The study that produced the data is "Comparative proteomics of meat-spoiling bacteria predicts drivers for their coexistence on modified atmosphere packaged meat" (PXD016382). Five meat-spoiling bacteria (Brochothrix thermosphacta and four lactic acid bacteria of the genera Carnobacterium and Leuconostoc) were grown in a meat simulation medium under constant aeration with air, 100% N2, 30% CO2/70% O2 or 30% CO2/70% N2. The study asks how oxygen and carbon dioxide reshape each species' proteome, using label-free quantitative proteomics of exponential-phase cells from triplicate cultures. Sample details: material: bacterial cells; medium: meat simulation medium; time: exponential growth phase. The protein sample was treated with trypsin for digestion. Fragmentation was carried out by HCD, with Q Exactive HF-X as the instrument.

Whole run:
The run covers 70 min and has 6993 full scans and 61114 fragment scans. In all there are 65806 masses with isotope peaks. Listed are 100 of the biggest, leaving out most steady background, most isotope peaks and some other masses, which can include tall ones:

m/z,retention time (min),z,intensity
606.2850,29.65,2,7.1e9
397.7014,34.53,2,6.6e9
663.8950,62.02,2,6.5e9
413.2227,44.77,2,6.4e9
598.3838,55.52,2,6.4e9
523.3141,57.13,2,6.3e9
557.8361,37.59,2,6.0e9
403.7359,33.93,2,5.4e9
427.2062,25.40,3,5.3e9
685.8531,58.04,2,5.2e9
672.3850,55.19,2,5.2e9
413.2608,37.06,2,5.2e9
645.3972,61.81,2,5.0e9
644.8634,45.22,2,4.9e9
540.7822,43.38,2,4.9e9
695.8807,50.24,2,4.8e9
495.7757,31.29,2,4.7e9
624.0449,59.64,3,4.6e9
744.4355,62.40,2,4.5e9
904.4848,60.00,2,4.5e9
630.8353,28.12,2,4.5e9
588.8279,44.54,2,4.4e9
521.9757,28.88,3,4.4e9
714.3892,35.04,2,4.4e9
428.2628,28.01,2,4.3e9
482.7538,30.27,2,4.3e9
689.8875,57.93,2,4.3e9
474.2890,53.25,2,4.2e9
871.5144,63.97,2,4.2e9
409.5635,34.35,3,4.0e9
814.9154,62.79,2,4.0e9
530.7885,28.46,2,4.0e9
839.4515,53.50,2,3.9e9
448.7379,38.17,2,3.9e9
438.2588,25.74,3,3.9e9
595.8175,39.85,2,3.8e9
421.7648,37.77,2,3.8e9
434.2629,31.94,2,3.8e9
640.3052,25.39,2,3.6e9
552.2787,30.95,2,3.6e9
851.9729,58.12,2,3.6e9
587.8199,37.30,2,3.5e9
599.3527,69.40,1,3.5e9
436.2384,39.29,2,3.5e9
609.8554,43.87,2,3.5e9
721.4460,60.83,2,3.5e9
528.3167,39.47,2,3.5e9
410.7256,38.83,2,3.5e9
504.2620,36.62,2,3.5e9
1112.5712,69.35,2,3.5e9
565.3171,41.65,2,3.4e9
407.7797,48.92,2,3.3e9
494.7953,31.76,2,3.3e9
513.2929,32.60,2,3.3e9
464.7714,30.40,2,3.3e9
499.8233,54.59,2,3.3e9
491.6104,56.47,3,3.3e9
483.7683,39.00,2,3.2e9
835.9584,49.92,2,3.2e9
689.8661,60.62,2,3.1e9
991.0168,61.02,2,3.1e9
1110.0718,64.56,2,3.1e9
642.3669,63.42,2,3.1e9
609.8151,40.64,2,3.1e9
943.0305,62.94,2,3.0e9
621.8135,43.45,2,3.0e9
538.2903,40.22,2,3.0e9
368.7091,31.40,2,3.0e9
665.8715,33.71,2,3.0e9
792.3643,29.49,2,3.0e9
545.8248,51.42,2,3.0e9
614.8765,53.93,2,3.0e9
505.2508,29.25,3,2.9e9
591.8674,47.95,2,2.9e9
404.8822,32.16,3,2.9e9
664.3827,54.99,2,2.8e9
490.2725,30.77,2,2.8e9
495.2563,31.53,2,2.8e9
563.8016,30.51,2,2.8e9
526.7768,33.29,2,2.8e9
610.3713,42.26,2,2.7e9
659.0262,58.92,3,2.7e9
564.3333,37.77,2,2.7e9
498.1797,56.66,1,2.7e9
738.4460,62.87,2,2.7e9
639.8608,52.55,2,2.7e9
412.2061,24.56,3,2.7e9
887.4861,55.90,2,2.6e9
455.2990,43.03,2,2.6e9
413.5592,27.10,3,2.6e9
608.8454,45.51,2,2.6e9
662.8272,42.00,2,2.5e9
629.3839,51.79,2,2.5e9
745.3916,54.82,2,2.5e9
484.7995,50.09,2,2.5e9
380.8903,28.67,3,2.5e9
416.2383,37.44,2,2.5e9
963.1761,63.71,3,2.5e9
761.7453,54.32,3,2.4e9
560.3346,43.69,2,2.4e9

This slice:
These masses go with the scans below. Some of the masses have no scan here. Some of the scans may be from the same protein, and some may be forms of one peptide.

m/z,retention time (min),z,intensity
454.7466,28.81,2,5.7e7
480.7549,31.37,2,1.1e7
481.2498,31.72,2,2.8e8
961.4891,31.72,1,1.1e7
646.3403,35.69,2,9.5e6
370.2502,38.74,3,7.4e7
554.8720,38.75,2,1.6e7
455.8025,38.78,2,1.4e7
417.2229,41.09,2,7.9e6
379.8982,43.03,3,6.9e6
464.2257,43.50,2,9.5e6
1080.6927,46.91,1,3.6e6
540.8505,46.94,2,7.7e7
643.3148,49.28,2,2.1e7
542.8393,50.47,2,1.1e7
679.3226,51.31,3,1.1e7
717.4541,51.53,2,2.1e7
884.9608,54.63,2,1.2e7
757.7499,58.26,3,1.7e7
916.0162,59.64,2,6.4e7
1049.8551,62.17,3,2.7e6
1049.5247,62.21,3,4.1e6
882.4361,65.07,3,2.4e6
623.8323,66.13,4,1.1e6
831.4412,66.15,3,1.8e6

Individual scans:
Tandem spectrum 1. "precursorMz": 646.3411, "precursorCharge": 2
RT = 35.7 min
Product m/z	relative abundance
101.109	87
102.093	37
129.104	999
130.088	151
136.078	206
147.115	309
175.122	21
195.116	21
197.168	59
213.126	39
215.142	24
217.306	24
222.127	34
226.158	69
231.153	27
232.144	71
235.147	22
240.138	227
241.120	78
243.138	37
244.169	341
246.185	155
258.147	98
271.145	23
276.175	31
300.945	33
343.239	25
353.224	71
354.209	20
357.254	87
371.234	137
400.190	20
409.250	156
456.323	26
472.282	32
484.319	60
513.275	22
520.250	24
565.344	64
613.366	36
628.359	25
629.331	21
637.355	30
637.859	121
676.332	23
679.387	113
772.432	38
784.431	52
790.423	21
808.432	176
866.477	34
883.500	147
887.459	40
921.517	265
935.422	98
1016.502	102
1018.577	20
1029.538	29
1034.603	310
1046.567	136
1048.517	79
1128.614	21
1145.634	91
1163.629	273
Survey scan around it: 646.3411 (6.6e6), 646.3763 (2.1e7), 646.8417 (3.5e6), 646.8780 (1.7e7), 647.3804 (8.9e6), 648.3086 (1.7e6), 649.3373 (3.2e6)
ID: KFEDNSVDLPK [99%]
Protein: CidA/LrgA family protein (CKN69_11485, A0A2R8A1L4)
Fragment assignments: y1 147.115, y2 244.169, y3 357.254, y4 472.282, y7 772.432, y8 887.459, y9 1016.502, b2 276.175, b4 520.250, b8 935.422, b9 1048.517, y1-18 129.104, y1-17 130.088, y2-18 226.158, a1 101.109
Probable second peptide in the scan: KEILENGVYVK (2+, m/z 646.38): y2 246.185, b2 258.147, b3 371.234, y3 409.250, b4 484.319, y5 565.344, b5 613.366, y6 679.387, b7 784.431, y7 808.432, b8 883.500, y8 921.517, y9 1034.603, b9 1046.567, b10 1145.634

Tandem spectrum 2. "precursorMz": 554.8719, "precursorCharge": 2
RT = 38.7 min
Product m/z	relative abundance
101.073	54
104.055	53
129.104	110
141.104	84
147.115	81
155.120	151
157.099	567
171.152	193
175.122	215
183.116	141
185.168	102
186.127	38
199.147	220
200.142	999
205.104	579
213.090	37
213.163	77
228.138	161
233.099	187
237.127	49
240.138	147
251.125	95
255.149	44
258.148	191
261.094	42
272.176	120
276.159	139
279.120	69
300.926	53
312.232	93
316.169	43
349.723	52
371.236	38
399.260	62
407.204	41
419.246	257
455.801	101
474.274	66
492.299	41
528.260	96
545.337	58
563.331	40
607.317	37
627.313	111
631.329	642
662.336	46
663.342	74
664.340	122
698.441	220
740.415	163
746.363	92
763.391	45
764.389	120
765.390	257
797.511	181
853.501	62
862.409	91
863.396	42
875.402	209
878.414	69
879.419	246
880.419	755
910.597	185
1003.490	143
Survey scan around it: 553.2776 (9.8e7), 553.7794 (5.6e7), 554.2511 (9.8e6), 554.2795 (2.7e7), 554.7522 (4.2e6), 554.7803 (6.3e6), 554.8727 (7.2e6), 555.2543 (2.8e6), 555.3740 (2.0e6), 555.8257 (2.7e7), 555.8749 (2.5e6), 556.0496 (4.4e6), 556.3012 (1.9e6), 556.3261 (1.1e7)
ID: VVIVANLKPR [99%]
Protein: Methionine--tRNA ligase (metG, A0AAW8R6U2)
Fragment assignments: y1 175.122, y2 272.176, y6 698.441, y6(2+) 349.723, y7 797.511, y7(2+) 399.260, y8 910.597, y8(2+) 455.801, b2 199.147, b3 312.232, y2-17 255.149, a2 171.152
Probable second peptide in the scan: GSLLLVTHDR (2+, m/z 555.82): b3 258.148, b4 371.236, y4 528.260, y6 740.415, y7 853.501

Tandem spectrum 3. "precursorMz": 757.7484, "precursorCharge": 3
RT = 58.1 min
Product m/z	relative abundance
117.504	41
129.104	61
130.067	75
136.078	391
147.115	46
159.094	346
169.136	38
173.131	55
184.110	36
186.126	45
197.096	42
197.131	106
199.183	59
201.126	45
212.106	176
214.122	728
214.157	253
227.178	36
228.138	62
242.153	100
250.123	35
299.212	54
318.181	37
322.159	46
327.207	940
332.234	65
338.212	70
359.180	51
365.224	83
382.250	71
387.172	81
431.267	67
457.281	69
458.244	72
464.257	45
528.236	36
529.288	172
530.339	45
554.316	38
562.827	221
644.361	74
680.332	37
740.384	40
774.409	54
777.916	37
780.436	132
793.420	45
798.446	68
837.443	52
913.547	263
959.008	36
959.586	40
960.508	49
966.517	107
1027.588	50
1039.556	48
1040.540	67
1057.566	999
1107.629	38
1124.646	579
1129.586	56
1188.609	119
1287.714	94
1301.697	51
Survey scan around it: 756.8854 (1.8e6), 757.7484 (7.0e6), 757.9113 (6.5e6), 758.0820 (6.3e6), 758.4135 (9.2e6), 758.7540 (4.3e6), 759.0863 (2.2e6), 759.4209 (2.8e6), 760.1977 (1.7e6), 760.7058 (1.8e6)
ID: QILSGVAEWYPNPEELIGKK [99%]
Protein: Methionine--tRNA ligase (metG, A0AAW8R6U2)
Fragment assignments: y1 147.115, y3 332.234, y8 913.547, y8(2+) 457.281, y9 1027.588, y10 1124.646, y10(2+) 562.827, y11 1287.714, y11(2+) 644.361, y14(2+) 837.443, y17(2+) 959.008, b2 242.153, b8 798.446, y1-18 129.104, y10-17 1107.629, y10-17(2+) 554.316, b3-17 338.212, b8-18 780.436, b9-18 966.517, b10-18 1129.586, a2 214.157, int GVA 228.138, int IGK 299.212, int AEW 387.172, int PNPEEL 680.332, imm. Y 136.078, imm. W 159.094
Probable second peptide in the scan: VNLMPSVEDVLNGK (2+, m/z 757.91): b2 214.122, y3 318.181, b3 327.207, y4 431.267, y5 530.339, y7 774.409, y9 960.508, y10 1057.566, y11 1188.609, y12 1301.697

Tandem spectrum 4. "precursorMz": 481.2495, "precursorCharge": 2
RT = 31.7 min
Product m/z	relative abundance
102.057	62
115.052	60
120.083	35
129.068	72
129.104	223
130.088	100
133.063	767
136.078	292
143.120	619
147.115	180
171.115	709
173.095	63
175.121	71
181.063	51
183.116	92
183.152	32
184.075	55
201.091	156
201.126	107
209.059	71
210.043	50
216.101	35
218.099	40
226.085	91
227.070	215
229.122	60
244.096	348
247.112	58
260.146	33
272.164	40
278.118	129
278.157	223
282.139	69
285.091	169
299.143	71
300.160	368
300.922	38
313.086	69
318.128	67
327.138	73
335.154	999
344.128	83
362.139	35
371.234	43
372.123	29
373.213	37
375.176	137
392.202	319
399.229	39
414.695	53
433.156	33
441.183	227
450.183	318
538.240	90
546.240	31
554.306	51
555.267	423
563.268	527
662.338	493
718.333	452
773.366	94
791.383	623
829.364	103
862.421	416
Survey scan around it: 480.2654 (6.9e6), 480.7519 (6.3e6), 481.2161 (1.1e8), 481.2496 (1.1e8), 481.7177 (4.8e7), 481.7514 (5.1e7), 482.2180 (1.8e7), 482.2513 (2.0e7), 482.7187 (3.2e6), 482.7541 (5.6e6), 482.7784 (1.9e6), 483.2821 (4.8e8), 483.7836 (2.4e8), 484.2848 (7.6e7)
ID: VAEVIDC[Carbamidomethyl]R [99%]
Protein: Methionine--tRNA ligase (metG, A0AAW8R6U2)
Fragment assignments: y1 175.121, y2 335.154, y3 450.183, y4 563.268, y4(2+) 282.139, y5 662.338, y6 791.383, y7 862.421, b2 171.115, b3 300.160, b4 399.229, y2-17 318.128, y3-17 433.156, y4-17 546.240, y6-18 773.366, a2 143.120, a3 272.164, a4 371.234, int AE-28 173.095, int AE 201.091, int EV-28 201.126, int EV 229.122, imm. E 102.057

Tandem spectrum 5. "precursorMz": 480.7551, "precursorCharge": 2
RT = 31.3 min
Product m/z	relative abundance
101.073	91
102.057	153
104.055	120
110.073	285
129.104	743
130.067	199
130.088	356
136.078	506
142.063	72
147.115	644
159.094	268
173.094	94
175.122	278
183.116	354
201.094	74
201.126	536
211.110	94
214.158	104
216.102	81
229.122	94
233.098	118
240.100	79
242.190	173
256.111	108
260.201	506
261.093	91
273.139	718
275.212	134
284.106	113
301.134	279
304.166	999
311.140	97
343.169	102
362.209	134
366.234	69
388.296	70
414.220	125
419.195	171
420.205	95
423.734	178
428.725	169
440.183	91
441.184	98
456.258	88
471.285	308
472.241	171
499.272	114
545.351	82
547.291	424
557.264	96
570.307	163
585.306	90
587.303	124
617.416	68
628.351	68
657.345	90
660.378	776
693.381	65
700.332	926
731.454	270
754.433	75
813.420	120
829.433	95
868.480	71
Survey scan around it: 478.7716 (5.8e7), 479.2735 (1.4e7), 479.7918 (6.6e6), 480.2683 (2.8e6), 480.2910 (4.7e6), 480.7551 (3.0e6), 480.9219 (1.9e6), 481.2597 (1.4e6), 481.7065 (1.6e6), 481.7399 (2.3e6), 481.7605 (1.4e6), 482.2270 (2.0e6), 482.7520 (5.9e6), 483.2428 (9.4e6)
ID: NWLKDER [99%]
Protein: Alpha/beta hydrolase (MX635_01920, A0AAW8R5R9)
Fragment assignments: y1 175.122, y2 304.166, y3 419.195, y4 547.291, y5 660.378, y6(2+) 423.734, b2 301.134, b3 414.220, b5 657.345, y6-17 829.433, b2-17 284.106, a2 273.139, precursor-17(2+) 472.241, imm. E 102.057, imm. W 159.094

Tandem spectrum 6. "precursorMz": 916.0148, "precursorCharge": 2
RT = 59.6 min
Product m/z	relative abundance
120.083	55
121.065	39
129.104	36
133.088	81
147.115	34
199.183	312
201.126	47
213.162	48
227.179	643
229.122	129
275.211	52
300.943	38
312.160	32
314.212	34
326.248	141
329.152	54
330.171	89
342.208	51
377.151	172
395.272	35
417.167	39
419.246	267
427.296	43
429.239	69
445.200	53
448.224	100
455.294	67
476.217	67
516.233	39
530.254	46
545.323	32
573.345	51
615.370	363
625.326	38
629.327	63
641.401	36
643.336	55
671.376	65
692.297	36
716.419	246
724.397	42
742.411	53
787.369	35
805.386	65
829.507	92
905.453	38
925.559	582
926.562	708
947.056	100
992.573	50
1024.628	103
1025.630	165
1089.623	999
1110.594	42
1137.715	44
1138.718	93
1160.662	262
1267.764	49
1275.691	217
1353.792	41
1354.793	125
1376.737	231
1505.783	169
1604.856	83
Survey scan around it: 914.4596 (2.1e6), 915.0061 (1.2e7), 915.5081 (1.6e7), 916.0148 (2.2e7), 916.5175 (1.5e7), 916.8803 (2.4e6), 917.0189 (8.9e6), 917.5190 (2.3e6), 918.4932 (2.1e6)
ID: LLVETDAPYLTPVPFR [99%]
Protein: TatD family deoxyribonuclease (CKN69_09080, A0A2R8A3G0)
Fragment assignments: y3 419.246, y5 615.370, y6 716.419, y7 829.507, y8 992.573, y9 1089.623, y10 1160.662, y11 1275.691, y12 1376.737, y13 1505.783, y14 1604.856, b2 227.179, b3 326.248, b4 455.294, b6 671.376, b7 742.411, b7-18 724.397, a2 199.183, a4 427.296, int VE-28 201.126, int LV 213.162, int VE 229.122, int VET-18 312.160, int VET 330.171, int LVE 342.208, int ETDA 417.167, int VETD 445.200, imm. F 120.083
Probable second peptide in the scan: FGGDVSELVPAAINQAIK (2+, m/z 915.01): y1 147.115, b4 377.151, b5 476.217, y5 573.345, b7 692.297, b8 805.386, y9 925.559, y10 1024.628, y11 1137.715, y13 1353.792

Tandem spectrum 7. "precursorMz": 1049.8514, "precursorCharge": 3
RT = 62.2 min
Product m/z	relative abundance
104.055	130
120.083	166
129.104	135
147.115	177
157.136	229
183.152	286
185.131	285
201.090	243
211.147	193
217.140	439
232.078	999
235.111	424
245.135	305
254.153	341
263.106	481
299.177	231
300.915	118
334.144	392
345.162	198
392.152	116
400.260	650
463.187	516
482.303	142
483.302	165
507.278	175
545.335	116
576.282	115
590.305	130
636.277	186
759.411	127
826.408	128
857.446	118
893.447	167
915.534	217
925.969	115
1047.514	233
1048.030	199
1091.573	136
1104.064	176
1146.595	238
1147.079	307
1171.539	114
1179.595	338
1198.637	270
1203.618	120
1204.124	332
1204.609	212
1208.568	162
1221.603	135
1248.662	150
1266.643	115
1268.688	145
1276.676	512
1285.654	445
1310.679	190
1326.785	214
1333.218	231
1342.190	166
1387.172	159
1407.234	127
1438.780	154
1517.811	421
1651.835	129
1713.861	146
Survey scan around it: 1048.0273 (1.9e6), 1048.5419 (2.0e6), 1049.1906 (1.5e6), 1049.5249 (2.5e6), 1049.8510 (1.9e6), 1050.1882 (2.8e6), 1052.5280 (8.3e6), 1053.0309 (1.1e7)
ID: DFAEIYSIIGWHPTEAYLYN[Deamidated]DKIEEK at M+2 [60%]
Protein: TatD family deoxyribonuclease (CKN69_09080, A0A2R8A3G0), if the peptide is right
Fragment assignments: y1 147.115, y14 1713.861, y17(2+) 1047.514, y21(2+) 1285.654, y22(2+) 1342.190, b2 263.106, b3 334.144, b4 463.187, y1-18 129.104, a2 235.111, imm. F 120.083

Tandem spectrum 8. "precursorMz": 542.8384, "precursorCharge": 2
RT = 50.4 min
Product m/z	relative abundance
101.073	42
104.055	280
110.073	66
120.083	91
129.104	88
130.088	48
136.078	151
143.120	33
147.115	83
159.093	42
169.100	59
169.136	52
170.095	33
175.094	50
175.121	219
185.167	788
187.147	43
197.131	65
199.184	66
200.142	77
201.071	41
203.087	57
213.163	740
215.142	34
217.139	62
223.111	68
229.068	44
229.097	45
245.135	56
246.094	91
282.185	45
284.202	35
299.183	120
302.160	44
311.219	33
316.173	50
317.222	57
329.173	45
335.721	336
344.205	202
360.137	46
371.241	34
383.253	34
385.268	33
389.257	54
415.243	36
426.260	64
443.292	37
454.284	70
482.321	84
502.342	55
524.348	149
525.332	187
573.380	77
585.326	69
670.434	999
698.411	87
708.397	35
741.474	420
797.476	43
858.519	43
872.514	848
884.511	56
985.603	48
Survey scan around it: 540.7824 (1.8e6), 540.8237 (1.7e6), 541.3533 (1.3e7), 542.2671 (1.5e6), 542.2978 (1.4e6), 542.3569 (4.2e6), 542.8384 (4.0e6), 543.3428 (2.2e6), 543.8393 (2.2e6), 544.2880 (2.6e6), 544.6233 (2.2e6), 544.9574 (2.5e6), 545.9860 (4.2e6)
ID: VLMAPAIITR [99%]
Protein: Alpha/beta hydrolase (MX635_01920, A0AAW8R5R9)
Fragment assignments: y1 175.121, y3 389.257, y4 502.342, y5 573.380, y6 670.434, y6(2+) 335.721, y7 741.474, y7(2+) 371.241, y8 872.514, y9 985.603, b2 213.163, b3 344.205, b4 415.243, a2 185.167, int AP 169.100, int MA-28 175.094, int IT-28 187.147, int IT-18 197.131, int MA 203.087, int IT 215.142, int LM-28 217.139, int LM 245.135, int PAI 282.185, int LMA 316.173, imm. M 104.055

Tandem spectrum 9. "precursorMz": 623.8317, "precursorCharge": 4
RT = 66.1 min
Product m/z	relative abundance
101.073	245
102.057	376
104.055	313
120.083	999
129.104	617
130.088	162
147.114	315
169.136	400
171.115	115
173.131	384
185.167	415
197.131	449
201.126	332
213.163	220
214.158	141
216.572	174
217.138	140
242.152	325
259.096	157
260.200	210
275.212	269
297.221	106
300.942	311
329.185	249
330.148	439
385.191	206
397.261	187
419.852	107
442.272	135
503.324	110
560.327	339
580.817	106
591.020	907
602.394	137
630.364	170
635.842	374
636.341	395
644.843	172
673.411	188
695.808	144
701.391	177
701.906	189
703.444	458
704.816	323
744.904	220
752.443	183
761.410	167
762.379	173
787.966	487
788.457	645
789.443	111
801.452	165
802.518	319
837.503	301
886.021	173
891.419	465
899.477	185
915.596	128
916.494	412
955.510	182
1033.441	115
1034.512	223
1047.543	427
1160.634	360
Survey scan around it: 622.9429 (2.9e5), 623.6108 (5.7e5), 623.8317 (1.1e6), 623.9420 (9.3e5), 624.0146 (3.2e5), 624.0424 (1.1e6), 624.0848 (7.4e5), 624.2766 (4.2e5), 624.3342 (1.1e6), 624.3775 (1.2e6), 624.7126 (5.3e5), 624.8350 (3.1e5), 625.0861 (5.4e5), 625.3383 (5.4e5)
ID: VKEEFEELSLQLMQDIYHLK [99%]
Protein: Uncharacterized protein (CKN69_12280, A0A2R8A1G8)
Fragment assignments: y1 147.114, y2 260.200, y3 397.261, y4 560.327, y5 673.411, y7 916.494, y8 1047.543, y9 1160.634, y9(2+) 580.817, y10(2+) 644.843, y11(2+) 701.391, y12(2+) 744.904, y13(2+) 801.452, b6 762.379, b7 891.419, y1-18 129.104, y1-17 130.088, y7-17 899.477, y10-18(2+) 635.842, y10-17(2+) 636.341, int SLQ 329.185, int LSLQ 442.272, imm. Q 101.073, imm. E 102.057, imm. M 104.055, imm. F 120.083
Probable second peptide in the scan: VPVATGSLTELVTVLDKK (3+, m/z 624.04): b2 197.131, y2 275.212, y4 503.324, y5 602.394, y6 703.444, y7 802.518, y8 915.596

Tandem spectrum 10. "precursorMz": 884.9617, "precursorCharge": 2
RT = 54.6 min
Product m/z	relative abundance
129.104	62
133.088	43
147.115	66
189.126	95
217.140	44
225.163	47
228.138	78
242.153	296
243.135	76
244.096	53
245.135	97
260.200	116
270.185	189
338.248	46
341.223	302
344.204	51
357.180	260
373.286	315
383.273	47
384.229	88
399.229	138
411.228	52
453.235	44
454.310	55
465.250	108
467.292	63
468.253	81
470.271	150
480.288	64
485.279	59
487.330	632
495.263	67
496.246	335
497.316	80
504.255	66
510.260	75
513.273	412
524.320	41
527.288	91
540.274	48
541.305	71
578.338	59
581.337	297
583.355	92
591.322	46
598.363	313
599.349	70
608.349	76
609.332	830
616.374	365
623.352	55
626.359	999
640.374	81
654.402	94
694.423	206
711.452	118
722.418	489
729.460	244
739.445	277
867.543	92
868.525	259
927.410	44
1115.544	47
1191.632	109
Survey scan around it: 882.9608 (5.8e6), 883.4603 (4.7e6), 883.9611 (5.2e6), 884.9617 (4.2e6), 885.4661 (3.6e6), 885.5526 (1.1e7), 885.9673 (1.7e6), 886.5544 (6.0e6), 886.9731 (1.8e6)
ID: LQVIEAPLEAENGSEVA [90%]
Protein: Methionine--tRNA ligase (metG, A0AAW8R6U2)
Fragment assignments: y2 189.126, y11 1115.544, b2 242.153, b3 341.223, b4 454.310, b5 583.355

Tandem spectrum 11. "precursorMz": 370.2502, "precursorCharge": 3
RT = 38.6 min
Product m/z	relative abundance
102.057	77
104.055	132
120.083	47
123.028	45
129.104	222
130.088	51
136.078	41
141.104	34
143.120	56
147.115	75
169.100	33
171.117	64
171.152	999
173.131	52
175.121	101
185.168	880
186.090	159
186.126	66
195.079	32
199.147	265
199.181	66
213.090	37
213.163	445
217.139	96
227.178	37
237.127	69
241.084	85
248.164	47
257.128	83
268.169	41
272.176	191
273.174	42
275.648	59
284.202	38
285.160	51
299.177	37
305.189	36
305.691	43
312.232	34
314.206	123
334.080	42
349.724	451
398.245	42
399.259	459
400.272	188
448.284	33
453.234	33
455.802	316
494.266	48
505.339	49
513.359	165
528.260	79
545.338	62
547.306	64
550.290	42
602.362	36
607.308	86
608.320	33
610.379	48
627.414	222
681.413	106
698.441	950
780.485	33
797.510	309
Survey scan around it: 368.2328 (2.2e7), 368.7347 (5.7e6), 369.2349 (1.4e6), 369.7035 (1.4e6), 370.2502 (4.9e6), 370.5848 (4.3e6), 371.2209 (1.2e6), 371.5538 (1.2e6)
The same neutral mass as scan 2, at another charge and at about the same time. The peaks in common include scan 2's b3, y1, y2, y6, y6(2+), y7, y7(2+) and y8(2+).
ID: VVIVANLKPR [99%]
Protein: Methionine--tRNA ligase (metG, A0AAW8R6U2)
Fragment assignments: y1 175.121, y2 272.176, y3 400.272, y4 513.359, y5(2+) 314.206, y6 698.441, y6(2+) 349.724, y7 797.510, y7(2+) 399.259, y8(2+) 455.802, y9(2+) 505.339, b2 199.147, b3 312.232, y5-17 610.379, y5-17(2+) 305.691, y6-17 681.413, y7-17 780.485, a2 171.152, int VA-28 143.120, int VA 171.117, int VI-28 185.168, int AN 186.090, int VI 213.163, int IVA 284.202, int VAN 285.160, int ANL 299.177, int IVAN 398.245

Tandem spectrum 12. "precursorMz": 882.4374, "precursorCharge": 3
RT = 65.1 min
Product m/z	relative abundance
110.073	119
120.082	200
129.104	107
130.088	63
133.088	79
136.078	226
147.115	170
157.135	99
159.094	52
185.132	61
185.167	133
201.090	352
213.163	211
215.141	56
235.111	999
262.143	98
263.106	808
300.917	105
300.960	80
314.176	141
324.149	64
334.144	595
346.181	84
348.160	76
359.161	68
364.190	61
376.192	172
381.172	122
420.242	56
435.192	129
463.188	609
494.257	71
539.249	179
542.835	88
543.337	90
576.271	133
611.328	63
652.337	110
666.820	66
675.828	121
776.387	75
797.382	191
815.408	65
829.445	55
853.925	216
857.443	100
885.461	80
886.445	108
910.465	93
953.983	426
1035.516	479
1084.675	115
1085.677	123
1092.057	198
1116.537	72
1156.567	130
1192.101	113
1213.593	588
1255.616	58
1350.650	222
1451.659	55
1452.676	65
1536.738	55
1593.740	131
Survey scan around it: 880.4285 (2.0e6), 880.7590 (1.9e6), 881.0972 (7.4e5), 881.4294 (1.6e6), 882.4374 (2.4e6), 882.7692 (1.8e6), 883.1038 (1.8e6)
ID: DFAEIYSIIGWHPTEAYLYNDK [99%]
Protein: TatD family deoxyribonuclease (CKN69_09080, A0A2R8A3G0)
Fragment assignments: y1 147.115, y2 262.143, y3 376.192, y4 539.249, y5 652.337, y6 815.408, y7 886.445, y9 1116.537, y10 1213.593, y11 1350.650, y11(2+) 675.828, y12 1536.738, y13 1593.740, y13(2+) 797.382, y14(2+) 853.925, y15(2+) 910.465, y16(2+) 953.983, y17(2+) 1035.516, y18(2+) 1092.057, y20(2+) 1192.101, b2 263.106, b3 334.144, b4 463.188, b5 576.271, y1-18 129.104, y1-17 130.088, y3-17 359.161, y11-18(2+) 666.820, a2 235.111, a4 435.192, int AE 201.090, int AEI 314.176, int WH 324.149, int IYS-18 346.181, int FAE 348.160, int IYS 364.190, int GWH 381.172, int IGWH 494.257, imm. H 110.073, imm. F 120.082, imm. Y 136.078, imm. W 159.094

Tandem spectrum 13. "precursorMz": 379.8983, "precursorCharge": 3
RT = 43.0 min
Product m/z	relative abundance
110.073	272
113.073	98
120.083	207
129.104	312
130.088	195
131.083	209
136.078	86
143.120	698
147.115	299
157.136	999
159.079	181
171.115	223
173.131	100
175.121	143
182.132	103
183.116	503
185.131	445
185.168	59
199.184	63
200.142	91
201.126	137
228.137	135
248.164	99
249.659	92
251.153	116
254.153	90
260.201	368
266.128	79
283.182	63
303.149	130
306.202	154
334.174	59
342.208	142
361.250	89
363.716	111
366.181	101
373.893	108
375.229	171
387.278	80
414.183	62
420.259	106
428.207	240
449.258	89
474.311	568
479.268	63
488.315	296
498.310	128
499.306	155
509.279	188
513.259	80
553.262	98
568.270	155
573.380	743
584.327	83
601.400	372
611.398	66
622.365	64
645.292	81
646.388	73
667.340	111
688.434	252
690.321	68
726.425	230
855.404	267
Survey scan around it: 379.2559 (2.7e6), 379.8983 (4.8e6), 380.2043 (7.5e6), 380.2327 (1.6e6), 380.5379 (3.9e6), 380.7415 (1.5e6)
ID: QVALDLHITK [99%]
Protein: Alpha/beta hydrolase (MX635_01920, A0AAW8R5R9)
Fragment assignments: y1 147.115, y2 248.164, y3 361.250, y4 498.310, y4(2+) 249.659, y5 611.398, y5(2+) 306.202, y6 726.425, y6(2+) 363.716, y7(2+) 420.259, b2 228.137, y1-18 129.104, y1-17 130.088, b5-18 509.279, b6-18 622.365, a2 200.142, precursor-18(3+) 373.893, imm. H 110.073

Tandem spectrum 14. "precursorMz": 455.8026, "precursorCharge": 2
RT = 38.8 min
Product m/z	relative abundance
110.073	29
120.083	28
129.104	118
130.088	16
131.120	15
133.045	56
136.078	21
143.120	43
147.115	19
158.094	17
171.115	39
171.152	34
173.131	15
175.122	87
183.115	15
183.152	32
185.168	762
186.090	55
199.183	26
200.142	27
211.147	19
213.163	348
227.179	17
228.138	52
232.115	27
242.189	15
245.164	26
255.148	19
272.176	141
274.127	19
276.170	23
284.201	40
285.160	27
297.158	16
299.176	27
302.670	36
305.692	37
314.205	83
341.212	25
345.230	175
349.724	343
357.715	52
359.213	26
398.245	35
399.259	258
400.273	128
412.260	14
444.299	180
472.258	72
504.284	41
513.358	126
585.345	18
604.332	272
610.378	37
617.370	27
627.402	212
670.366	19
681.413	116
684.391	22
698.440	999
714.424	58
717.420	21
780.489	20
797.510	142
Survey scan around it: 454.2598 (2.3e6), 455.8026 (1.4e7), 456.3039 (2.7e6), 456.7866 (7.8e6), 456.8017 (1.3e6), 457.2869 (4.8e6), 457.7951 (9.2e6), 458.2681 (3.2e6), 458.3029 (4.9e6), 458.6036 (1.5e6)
Relative to scan 11, the neutral mass is about 198.14 Da lighter. The peaks in common include that scan's y2, y3, y4, y5(2+), y6, y6(2+), y7 and y7(2+).
ID: IVANLKPR [99%]
Protein: Methionine--tRNA ligase (metG, A0AAW8R6U2)
Fragment assignments: y1 175.122, y2 272.176, y3 400.273, y4 513.358, y5 627.402, y5(2+) 314.205, y6 698.440, y6(2+) 349.724, y7 797.510, y7(2+) 399.259, b2 213.163, b3 284.201, b4 398.245, y1-17 158.094, y2-17 255.148, y5-17 610.378, y5-17(2+) 305.692, y6-17 681.413, y6-17(2+) 341.212, y7-17 780.489, a2 185.168, int VA-28 143.120, int VA 171.115, int AN 186.090, int NL-28 200.142, int NL 228.138, int LK 242.189, int VAN 285.160, int ANL 299.176

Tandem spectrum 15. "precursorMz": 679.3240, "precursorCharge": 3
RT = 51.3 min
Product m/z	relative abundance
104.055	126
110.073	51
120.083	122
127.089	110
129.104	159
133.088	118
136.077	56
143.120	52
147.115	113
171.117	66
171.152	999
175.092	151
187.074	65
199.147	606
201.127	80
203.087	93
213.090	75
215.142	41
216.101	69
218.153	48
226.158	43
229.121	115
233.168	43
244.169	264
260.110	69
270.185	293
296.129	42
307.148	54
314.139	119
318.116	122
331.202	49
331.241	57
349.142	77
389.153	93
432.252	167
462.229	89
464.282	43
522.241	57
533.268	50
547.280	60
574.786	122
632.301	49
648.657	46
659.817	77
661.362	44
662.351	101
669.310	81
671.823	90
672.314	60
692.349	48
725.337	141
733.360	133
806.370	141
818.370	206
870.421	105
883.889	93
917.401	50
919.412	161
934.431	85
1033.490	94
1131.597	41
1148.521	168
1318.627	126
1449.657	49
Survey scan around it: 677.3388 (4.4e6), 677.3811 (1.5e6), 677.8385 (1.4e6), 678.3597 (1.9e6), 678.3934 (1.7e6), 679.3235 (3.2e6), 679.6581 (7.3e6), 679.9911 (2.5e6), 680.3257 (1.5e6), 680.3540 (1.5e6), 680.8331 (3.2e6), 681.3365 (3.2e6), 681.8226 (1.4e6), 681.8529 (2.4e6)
ID: VVAMGEMGLDYHWDTSPK [99%]
Protein: TatD family deoxyribonuclease (CKN69_09080, A0A2R8A3G0)
Fragment assignments: y1 147.115, y2 244.169, y3 331.202, y4 432.252, y5 547.280, y6 733.360, y7 870.421, y8 1033.490, y9 1148.521, y11 1318.627, y11(2+) 659.817, y12 1449.657, y12(2+) 725.337, y14(2+) 818.370, y15(2+) 883.889, y16(2+) 919.412, b2 199.147, b3 270.185, y1-18 129.104, y2-18 226.158, a2 171.152, int VA-28 143.120, int VA 171.117, int AM-28 175.092, int GE 187.074, int LD-28 201.127, int AM 203.087, int LD 229.121, int AMG 260.110, int MGE 318.116, int AMGE 389.153, imm. M 104.055, imm. H 110.073, imm. Y 136.077

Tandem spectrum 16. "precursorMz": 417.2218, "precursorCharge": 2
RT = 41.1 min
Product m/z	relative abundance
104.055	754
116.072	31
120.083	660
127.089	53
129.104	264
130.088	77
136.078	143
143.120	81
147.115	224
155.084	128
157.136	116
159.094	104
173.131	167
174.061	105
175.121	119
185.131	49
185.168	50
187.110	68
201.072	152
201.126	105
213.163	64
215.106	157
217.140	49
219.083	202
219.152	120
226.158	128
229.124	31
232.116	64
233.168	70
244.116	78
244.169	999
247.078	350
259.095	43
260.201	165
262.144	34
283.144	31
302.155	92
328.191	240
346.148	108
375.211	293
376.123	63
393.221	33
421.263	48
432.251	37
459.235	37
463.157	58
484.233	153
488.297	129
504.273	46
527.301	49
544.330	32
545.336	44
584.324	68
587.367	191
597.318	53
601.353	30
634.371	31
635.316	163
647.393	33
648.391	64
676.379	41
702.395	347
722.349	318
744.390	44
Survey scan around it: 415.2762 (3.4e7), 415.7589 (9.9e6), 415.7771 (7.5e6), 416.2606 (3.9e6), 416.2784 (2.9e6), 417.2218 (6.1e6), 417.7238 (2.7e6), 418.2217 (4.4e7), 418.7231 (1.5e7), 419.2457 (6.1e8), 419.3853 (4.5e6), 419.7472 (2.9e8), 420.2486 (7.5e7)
ID: MDVIMPK [99%]
Protein: Alpha/beta hydrolase (MX635_01920, A0AAW8R5R9)
Fragment assignments: y1 147.115, y2 244.169, y3 375.211, y4 488.297, y5 587.367, y6 702.395, b2 247.078, b3 346.148, b4 459.235, y1-18 129.104, y1-17 130.088, y2-18 226.158, a2 219.083, int VI-28 185.168, int DV-28 187.110, int VI 213.163, int DV 215.106, int DVI 328.191, imm. M 104.055

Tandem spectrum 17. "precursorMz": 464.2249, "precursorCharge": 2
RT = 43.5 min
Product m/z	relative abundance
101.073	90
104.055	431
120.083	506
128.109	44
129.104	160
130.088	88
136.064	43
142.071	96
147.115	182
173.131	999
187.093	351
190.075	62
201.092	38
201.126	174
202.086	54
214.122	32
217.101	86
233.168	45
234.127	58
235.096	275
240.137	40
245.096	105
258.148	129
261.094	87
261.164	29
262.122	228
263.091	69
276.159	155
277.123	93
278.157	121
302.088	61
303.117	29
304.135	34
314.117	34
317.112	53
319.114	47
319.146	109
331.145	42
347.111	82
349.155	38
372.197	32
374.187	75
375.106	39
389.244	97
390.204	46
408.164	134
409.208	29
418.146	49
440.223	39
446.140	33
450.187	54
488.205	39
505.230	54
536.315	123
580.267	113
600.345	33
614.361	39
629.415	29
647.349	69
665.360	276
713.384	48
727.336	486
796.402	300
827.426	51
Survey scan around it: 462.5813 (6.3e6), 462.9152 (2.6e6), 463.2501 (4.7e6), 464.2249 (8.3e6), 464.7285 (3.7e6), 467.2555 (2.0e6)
ID: MMEFIEK [99%]
Protein: Alpha/beta hydrolase (MX635_01920, A0AAW8R5R9)
Fragment assignments: y1 147.115, y2 276.159, y3 389.244, y4 536.315, y5 665.360, y6 796.402, b2 263.091, y1-18 129.104, y1-17 130.088, y2-18 258.148, y5-18 647.349, a2 235.096, int MEF 408.164, imm. M 104.055, imm. F 120.083

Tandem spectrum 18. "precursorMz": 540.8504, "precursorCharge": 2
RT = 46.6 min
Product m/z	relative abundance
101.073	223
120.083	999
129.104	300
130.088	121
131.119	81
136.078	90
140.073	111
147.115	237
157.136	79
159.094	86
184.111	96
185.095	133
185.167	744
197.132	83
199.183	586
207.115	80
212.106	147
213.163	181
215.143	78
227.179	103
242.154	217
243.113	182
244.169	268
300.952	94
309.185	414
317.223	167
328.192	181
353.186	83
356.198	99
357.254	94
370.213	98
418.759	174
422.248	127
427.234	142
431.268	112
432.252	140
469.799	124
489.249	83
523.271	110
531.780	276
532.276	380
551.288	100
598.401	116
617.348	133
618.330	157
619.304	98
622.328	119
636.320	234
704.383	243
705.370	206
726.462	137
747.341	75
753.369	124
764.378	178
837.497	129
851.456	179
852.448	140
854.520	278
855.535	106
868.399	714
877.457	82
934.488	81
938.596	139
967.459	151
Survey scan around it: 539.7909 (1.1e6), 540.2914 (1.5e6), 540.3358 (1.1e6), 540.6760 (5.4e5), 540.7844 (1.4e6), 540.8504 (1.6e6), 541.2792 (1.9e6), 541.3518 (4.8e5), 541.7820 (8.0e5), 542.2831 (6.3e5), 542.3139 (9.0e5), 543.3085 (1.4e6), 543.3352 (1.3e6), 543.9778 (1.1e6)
ID: LIQQLQLPK [99%]
Protein: TatD family deoxyribonuclease (CKN69_09080, A0A2R8A3G0)
Fragment assignments: y1 147.115, y2 244.169, y3 357.254, y5 598.401, y6 726.462, y7 854.520, b2 227.179, y1-18 129.104, y1-17 130.088, y7-17 837.497, a2 199.183, imm. Q 101.073
Probable second peptide in the scan: FGLQFNAER (2+, m/z 541.28): y4 489.249, y5 636.320, y6 764.378, y8 934.488

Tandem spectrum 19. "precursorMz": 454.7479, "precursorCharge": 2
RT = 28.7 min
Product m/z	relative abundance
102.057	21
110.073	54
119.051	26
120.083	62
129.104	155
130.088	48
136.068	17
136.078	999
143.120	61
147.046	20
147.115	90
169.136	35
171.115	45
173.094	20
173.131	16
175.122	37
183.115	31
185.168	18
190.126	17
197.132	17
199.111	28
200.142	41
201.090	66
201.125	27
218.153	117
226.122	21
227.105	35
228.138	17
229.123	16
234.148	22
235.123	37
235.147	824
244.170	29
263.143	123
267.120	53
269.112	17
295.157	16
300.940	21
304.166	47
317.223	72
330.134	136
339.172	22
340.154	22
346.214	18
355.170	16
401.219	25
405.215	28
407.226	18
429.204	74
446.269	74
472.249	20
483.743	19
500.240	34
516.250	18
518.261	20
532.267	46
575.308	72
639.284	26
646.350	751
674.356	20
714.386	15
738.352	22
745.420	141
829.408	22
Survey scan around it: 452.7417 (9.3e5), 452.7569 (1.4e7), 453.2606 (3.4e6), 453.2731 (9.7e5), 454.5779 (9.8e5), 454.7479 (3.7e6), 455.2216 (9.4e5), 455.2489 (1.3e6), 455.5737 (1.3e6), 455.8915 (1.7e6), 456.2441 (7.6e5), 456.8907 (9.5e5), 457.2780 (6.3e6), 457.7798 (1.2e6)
ID: YVAEEVAK [99%]
Protein: TatD family deoxyribonuclease (CKN69_09080, A0A2R8A3G0)
Fragment assignments: y1 147.115, y2 218.153, y3 317.223, y4 446.269, y5 575.308, y6 646.350, y7 745.420, b2 263.143, y1-18 129.104, y1-17 130.088, y2-18 200.142, y2-17 201.125, a2 235.147, int VA-28 143.120, int VA 171.115, int AE-28 173.094, int AE 201.090, int EV 229.123, int AEE 330.134, int VAEE 429.204, imm. E 102.057, imm. Y 136.078

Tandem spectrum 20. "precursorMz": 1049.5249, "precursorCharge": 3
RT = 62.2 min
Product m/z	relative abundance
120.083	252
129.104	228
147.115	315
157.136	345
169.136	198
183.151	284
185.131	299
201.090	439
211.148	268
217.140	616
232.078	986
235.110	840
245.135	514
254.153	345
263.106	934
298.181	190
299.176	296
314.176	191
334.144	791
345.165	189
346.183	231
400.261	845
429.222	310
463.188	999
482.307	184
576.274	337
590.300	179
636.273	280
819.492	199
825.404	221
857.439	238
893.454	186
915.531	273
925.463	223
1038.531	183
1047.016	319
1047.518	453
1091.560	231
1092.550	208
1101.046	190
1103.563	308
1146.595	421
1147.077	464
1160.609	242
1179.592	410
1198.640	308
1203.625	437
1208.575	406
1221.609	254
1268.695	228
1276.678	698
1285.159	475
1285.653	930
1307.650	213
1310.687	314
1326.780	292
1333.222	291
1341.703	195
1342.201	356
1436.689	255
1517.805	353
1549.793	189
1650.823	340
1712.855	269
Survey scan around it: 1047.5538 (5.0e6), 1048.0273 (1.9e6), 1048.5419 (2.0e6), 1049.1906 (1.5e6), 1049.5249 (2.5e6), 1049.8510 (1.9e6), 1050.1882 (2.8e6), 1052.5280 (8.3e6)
ID: DFAEIYSIIGWHPTEAYLYNDKIEEK at M+2 [90%]
Protein: TatD family deoxyribonuclease (CKN69_09080, A0A2R8A3G0)
Fragment assignments: y1 147.115, y8 1038.531, y14 1712.855, y15(2+) 925.463, y17(2+) 1047.016, y18(2+) 1103.563, y20(2+) 1203.625, y21(2+) 1285.159, y22(2+) 1341.703, b2 263.106, b3 334.144, b4 463.188, b5 576.274, y1-18 129.104, y7-18 857.439, y7-18(2+) 429.222, b10-18 1091.560, a2 235.110, int AEI 314.176, imm. F 120.083, y17(2+)+i 1047.518, y21(2+)+i 1285.653, y22(2+)+i 1342.201

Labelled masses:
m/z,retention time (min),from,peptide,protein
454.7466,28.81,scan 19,YVAEEVAK,TatD family deoxyribonuclease (A0A2R8A3G0)
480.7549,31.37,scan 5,NWLKDER,Alpha/beta hydrolase (A0AAW8R5R9)
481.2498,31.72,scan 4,VAEVIDC[Carbamidomethyl]R,metG
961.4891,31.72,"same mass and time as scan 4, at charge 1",VAEVIDC[Carbamidomethyl]R,metG
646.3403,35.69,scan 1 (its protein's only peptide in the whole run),KFEDNSVDLPK,CidA/LrgA family protein (A0A2R8A1L4) (rests on one peptide)
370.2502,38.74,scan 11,VVIVANLKPR,metG
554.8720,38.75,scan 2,VVIVANLKPR,metG
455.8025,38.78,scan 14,IVANLKPR,metG
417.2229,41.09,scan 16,MDVIMPK,Alpha/beta hydrolase (A0AAW8R5R9)
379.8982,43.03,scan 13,QVALDLHITK,Alpha/beta hydrolase (A0AAW8R5R9)
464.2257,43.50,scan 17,MMEFIEK,Alpha/beta hydrolase (A0AAW8R5R9)
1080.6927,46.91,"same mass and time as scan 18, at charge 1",LIQQLQLPK,TatD family deoxyribonuclease (A0A2R8A3G0)
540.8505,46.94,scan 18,LIQQLQLPK,TatD family deoxyribonuclease (A0A2R8A3G0)
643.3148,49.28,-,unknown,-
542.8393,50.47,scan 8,VLMAPAIITR,Alpha/beta hydrolase (A0AAW8R5R9)
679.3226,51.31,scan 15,VVAMGEMGLDYHWDTSPK,TatD family deoxyribonuclease (A0A2R8A3G0)
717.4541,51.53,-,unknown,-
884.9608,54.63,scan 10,LQVIEAPLEAENGSEVA,metG
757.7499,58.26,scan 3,QILSGVAEWYPNPEELIGKK,metG
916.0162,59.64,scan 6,LLVETDAPYLTPVPFR,TatD family deoxyribonuclease (A0A2R8A3G0)
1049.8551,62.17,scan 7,DFAEIYSIIGWHPTEAYLYN[Deamidated]DKIEEK at M+2 (uncertain),"TatD family deoxyribonuclease (A0A2R8A3G0), if the peptide is right"
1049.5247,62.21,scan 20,DFAEIYSIIGWHPTEAYLYNDKIEEK at M+2,TatD family deoxyribonuclease (A0A2R8A3G0)
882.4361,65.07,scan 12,DFAEIYSIIGWHPTEAYLYNDK,TatD family deoxyribonuclease (A0A2R8A3G0)
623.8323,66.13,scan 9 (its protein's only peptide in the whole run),VKEEFEELSLQLMQDIYHLK,Uncharacterized protein (A0A2R8A1G8) (rests on one peptide)
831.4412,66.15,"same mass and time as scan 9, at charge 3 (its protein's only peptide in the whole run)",VKEEFEELSLQLMQDIYHLK,Uncharacterized protein (A0A2R8A1G8) (rests on one peptide)

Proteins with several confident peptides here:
- Scans 2, 3, 4, 10, 11 and 14: 5 peptides of Methionine--tRNA ligase (metG, A0AAW8R6U2). These scans cover residues 580-587, 609-638 and 658-674 of its 674 residues.
- Scans 5, 8, 13, 16 and 17: 5 peptides of Alpha/beta hydrolase (MX635_01920, A0AAW8R5R9). These scans cover residues 18-27, 76-82, 241-247, 250-259 and 324-330 of its 333 residues.
- Scans 6, 12, 15, 18, 19 and 20: 6 peptides of TatD family deoxyribonuclease (CKN69_09080, A0A2R8A3G0). These scans cover residues 52-104, 198-213 and 224-231 of its 255 residues. Scan 7 may belong here too.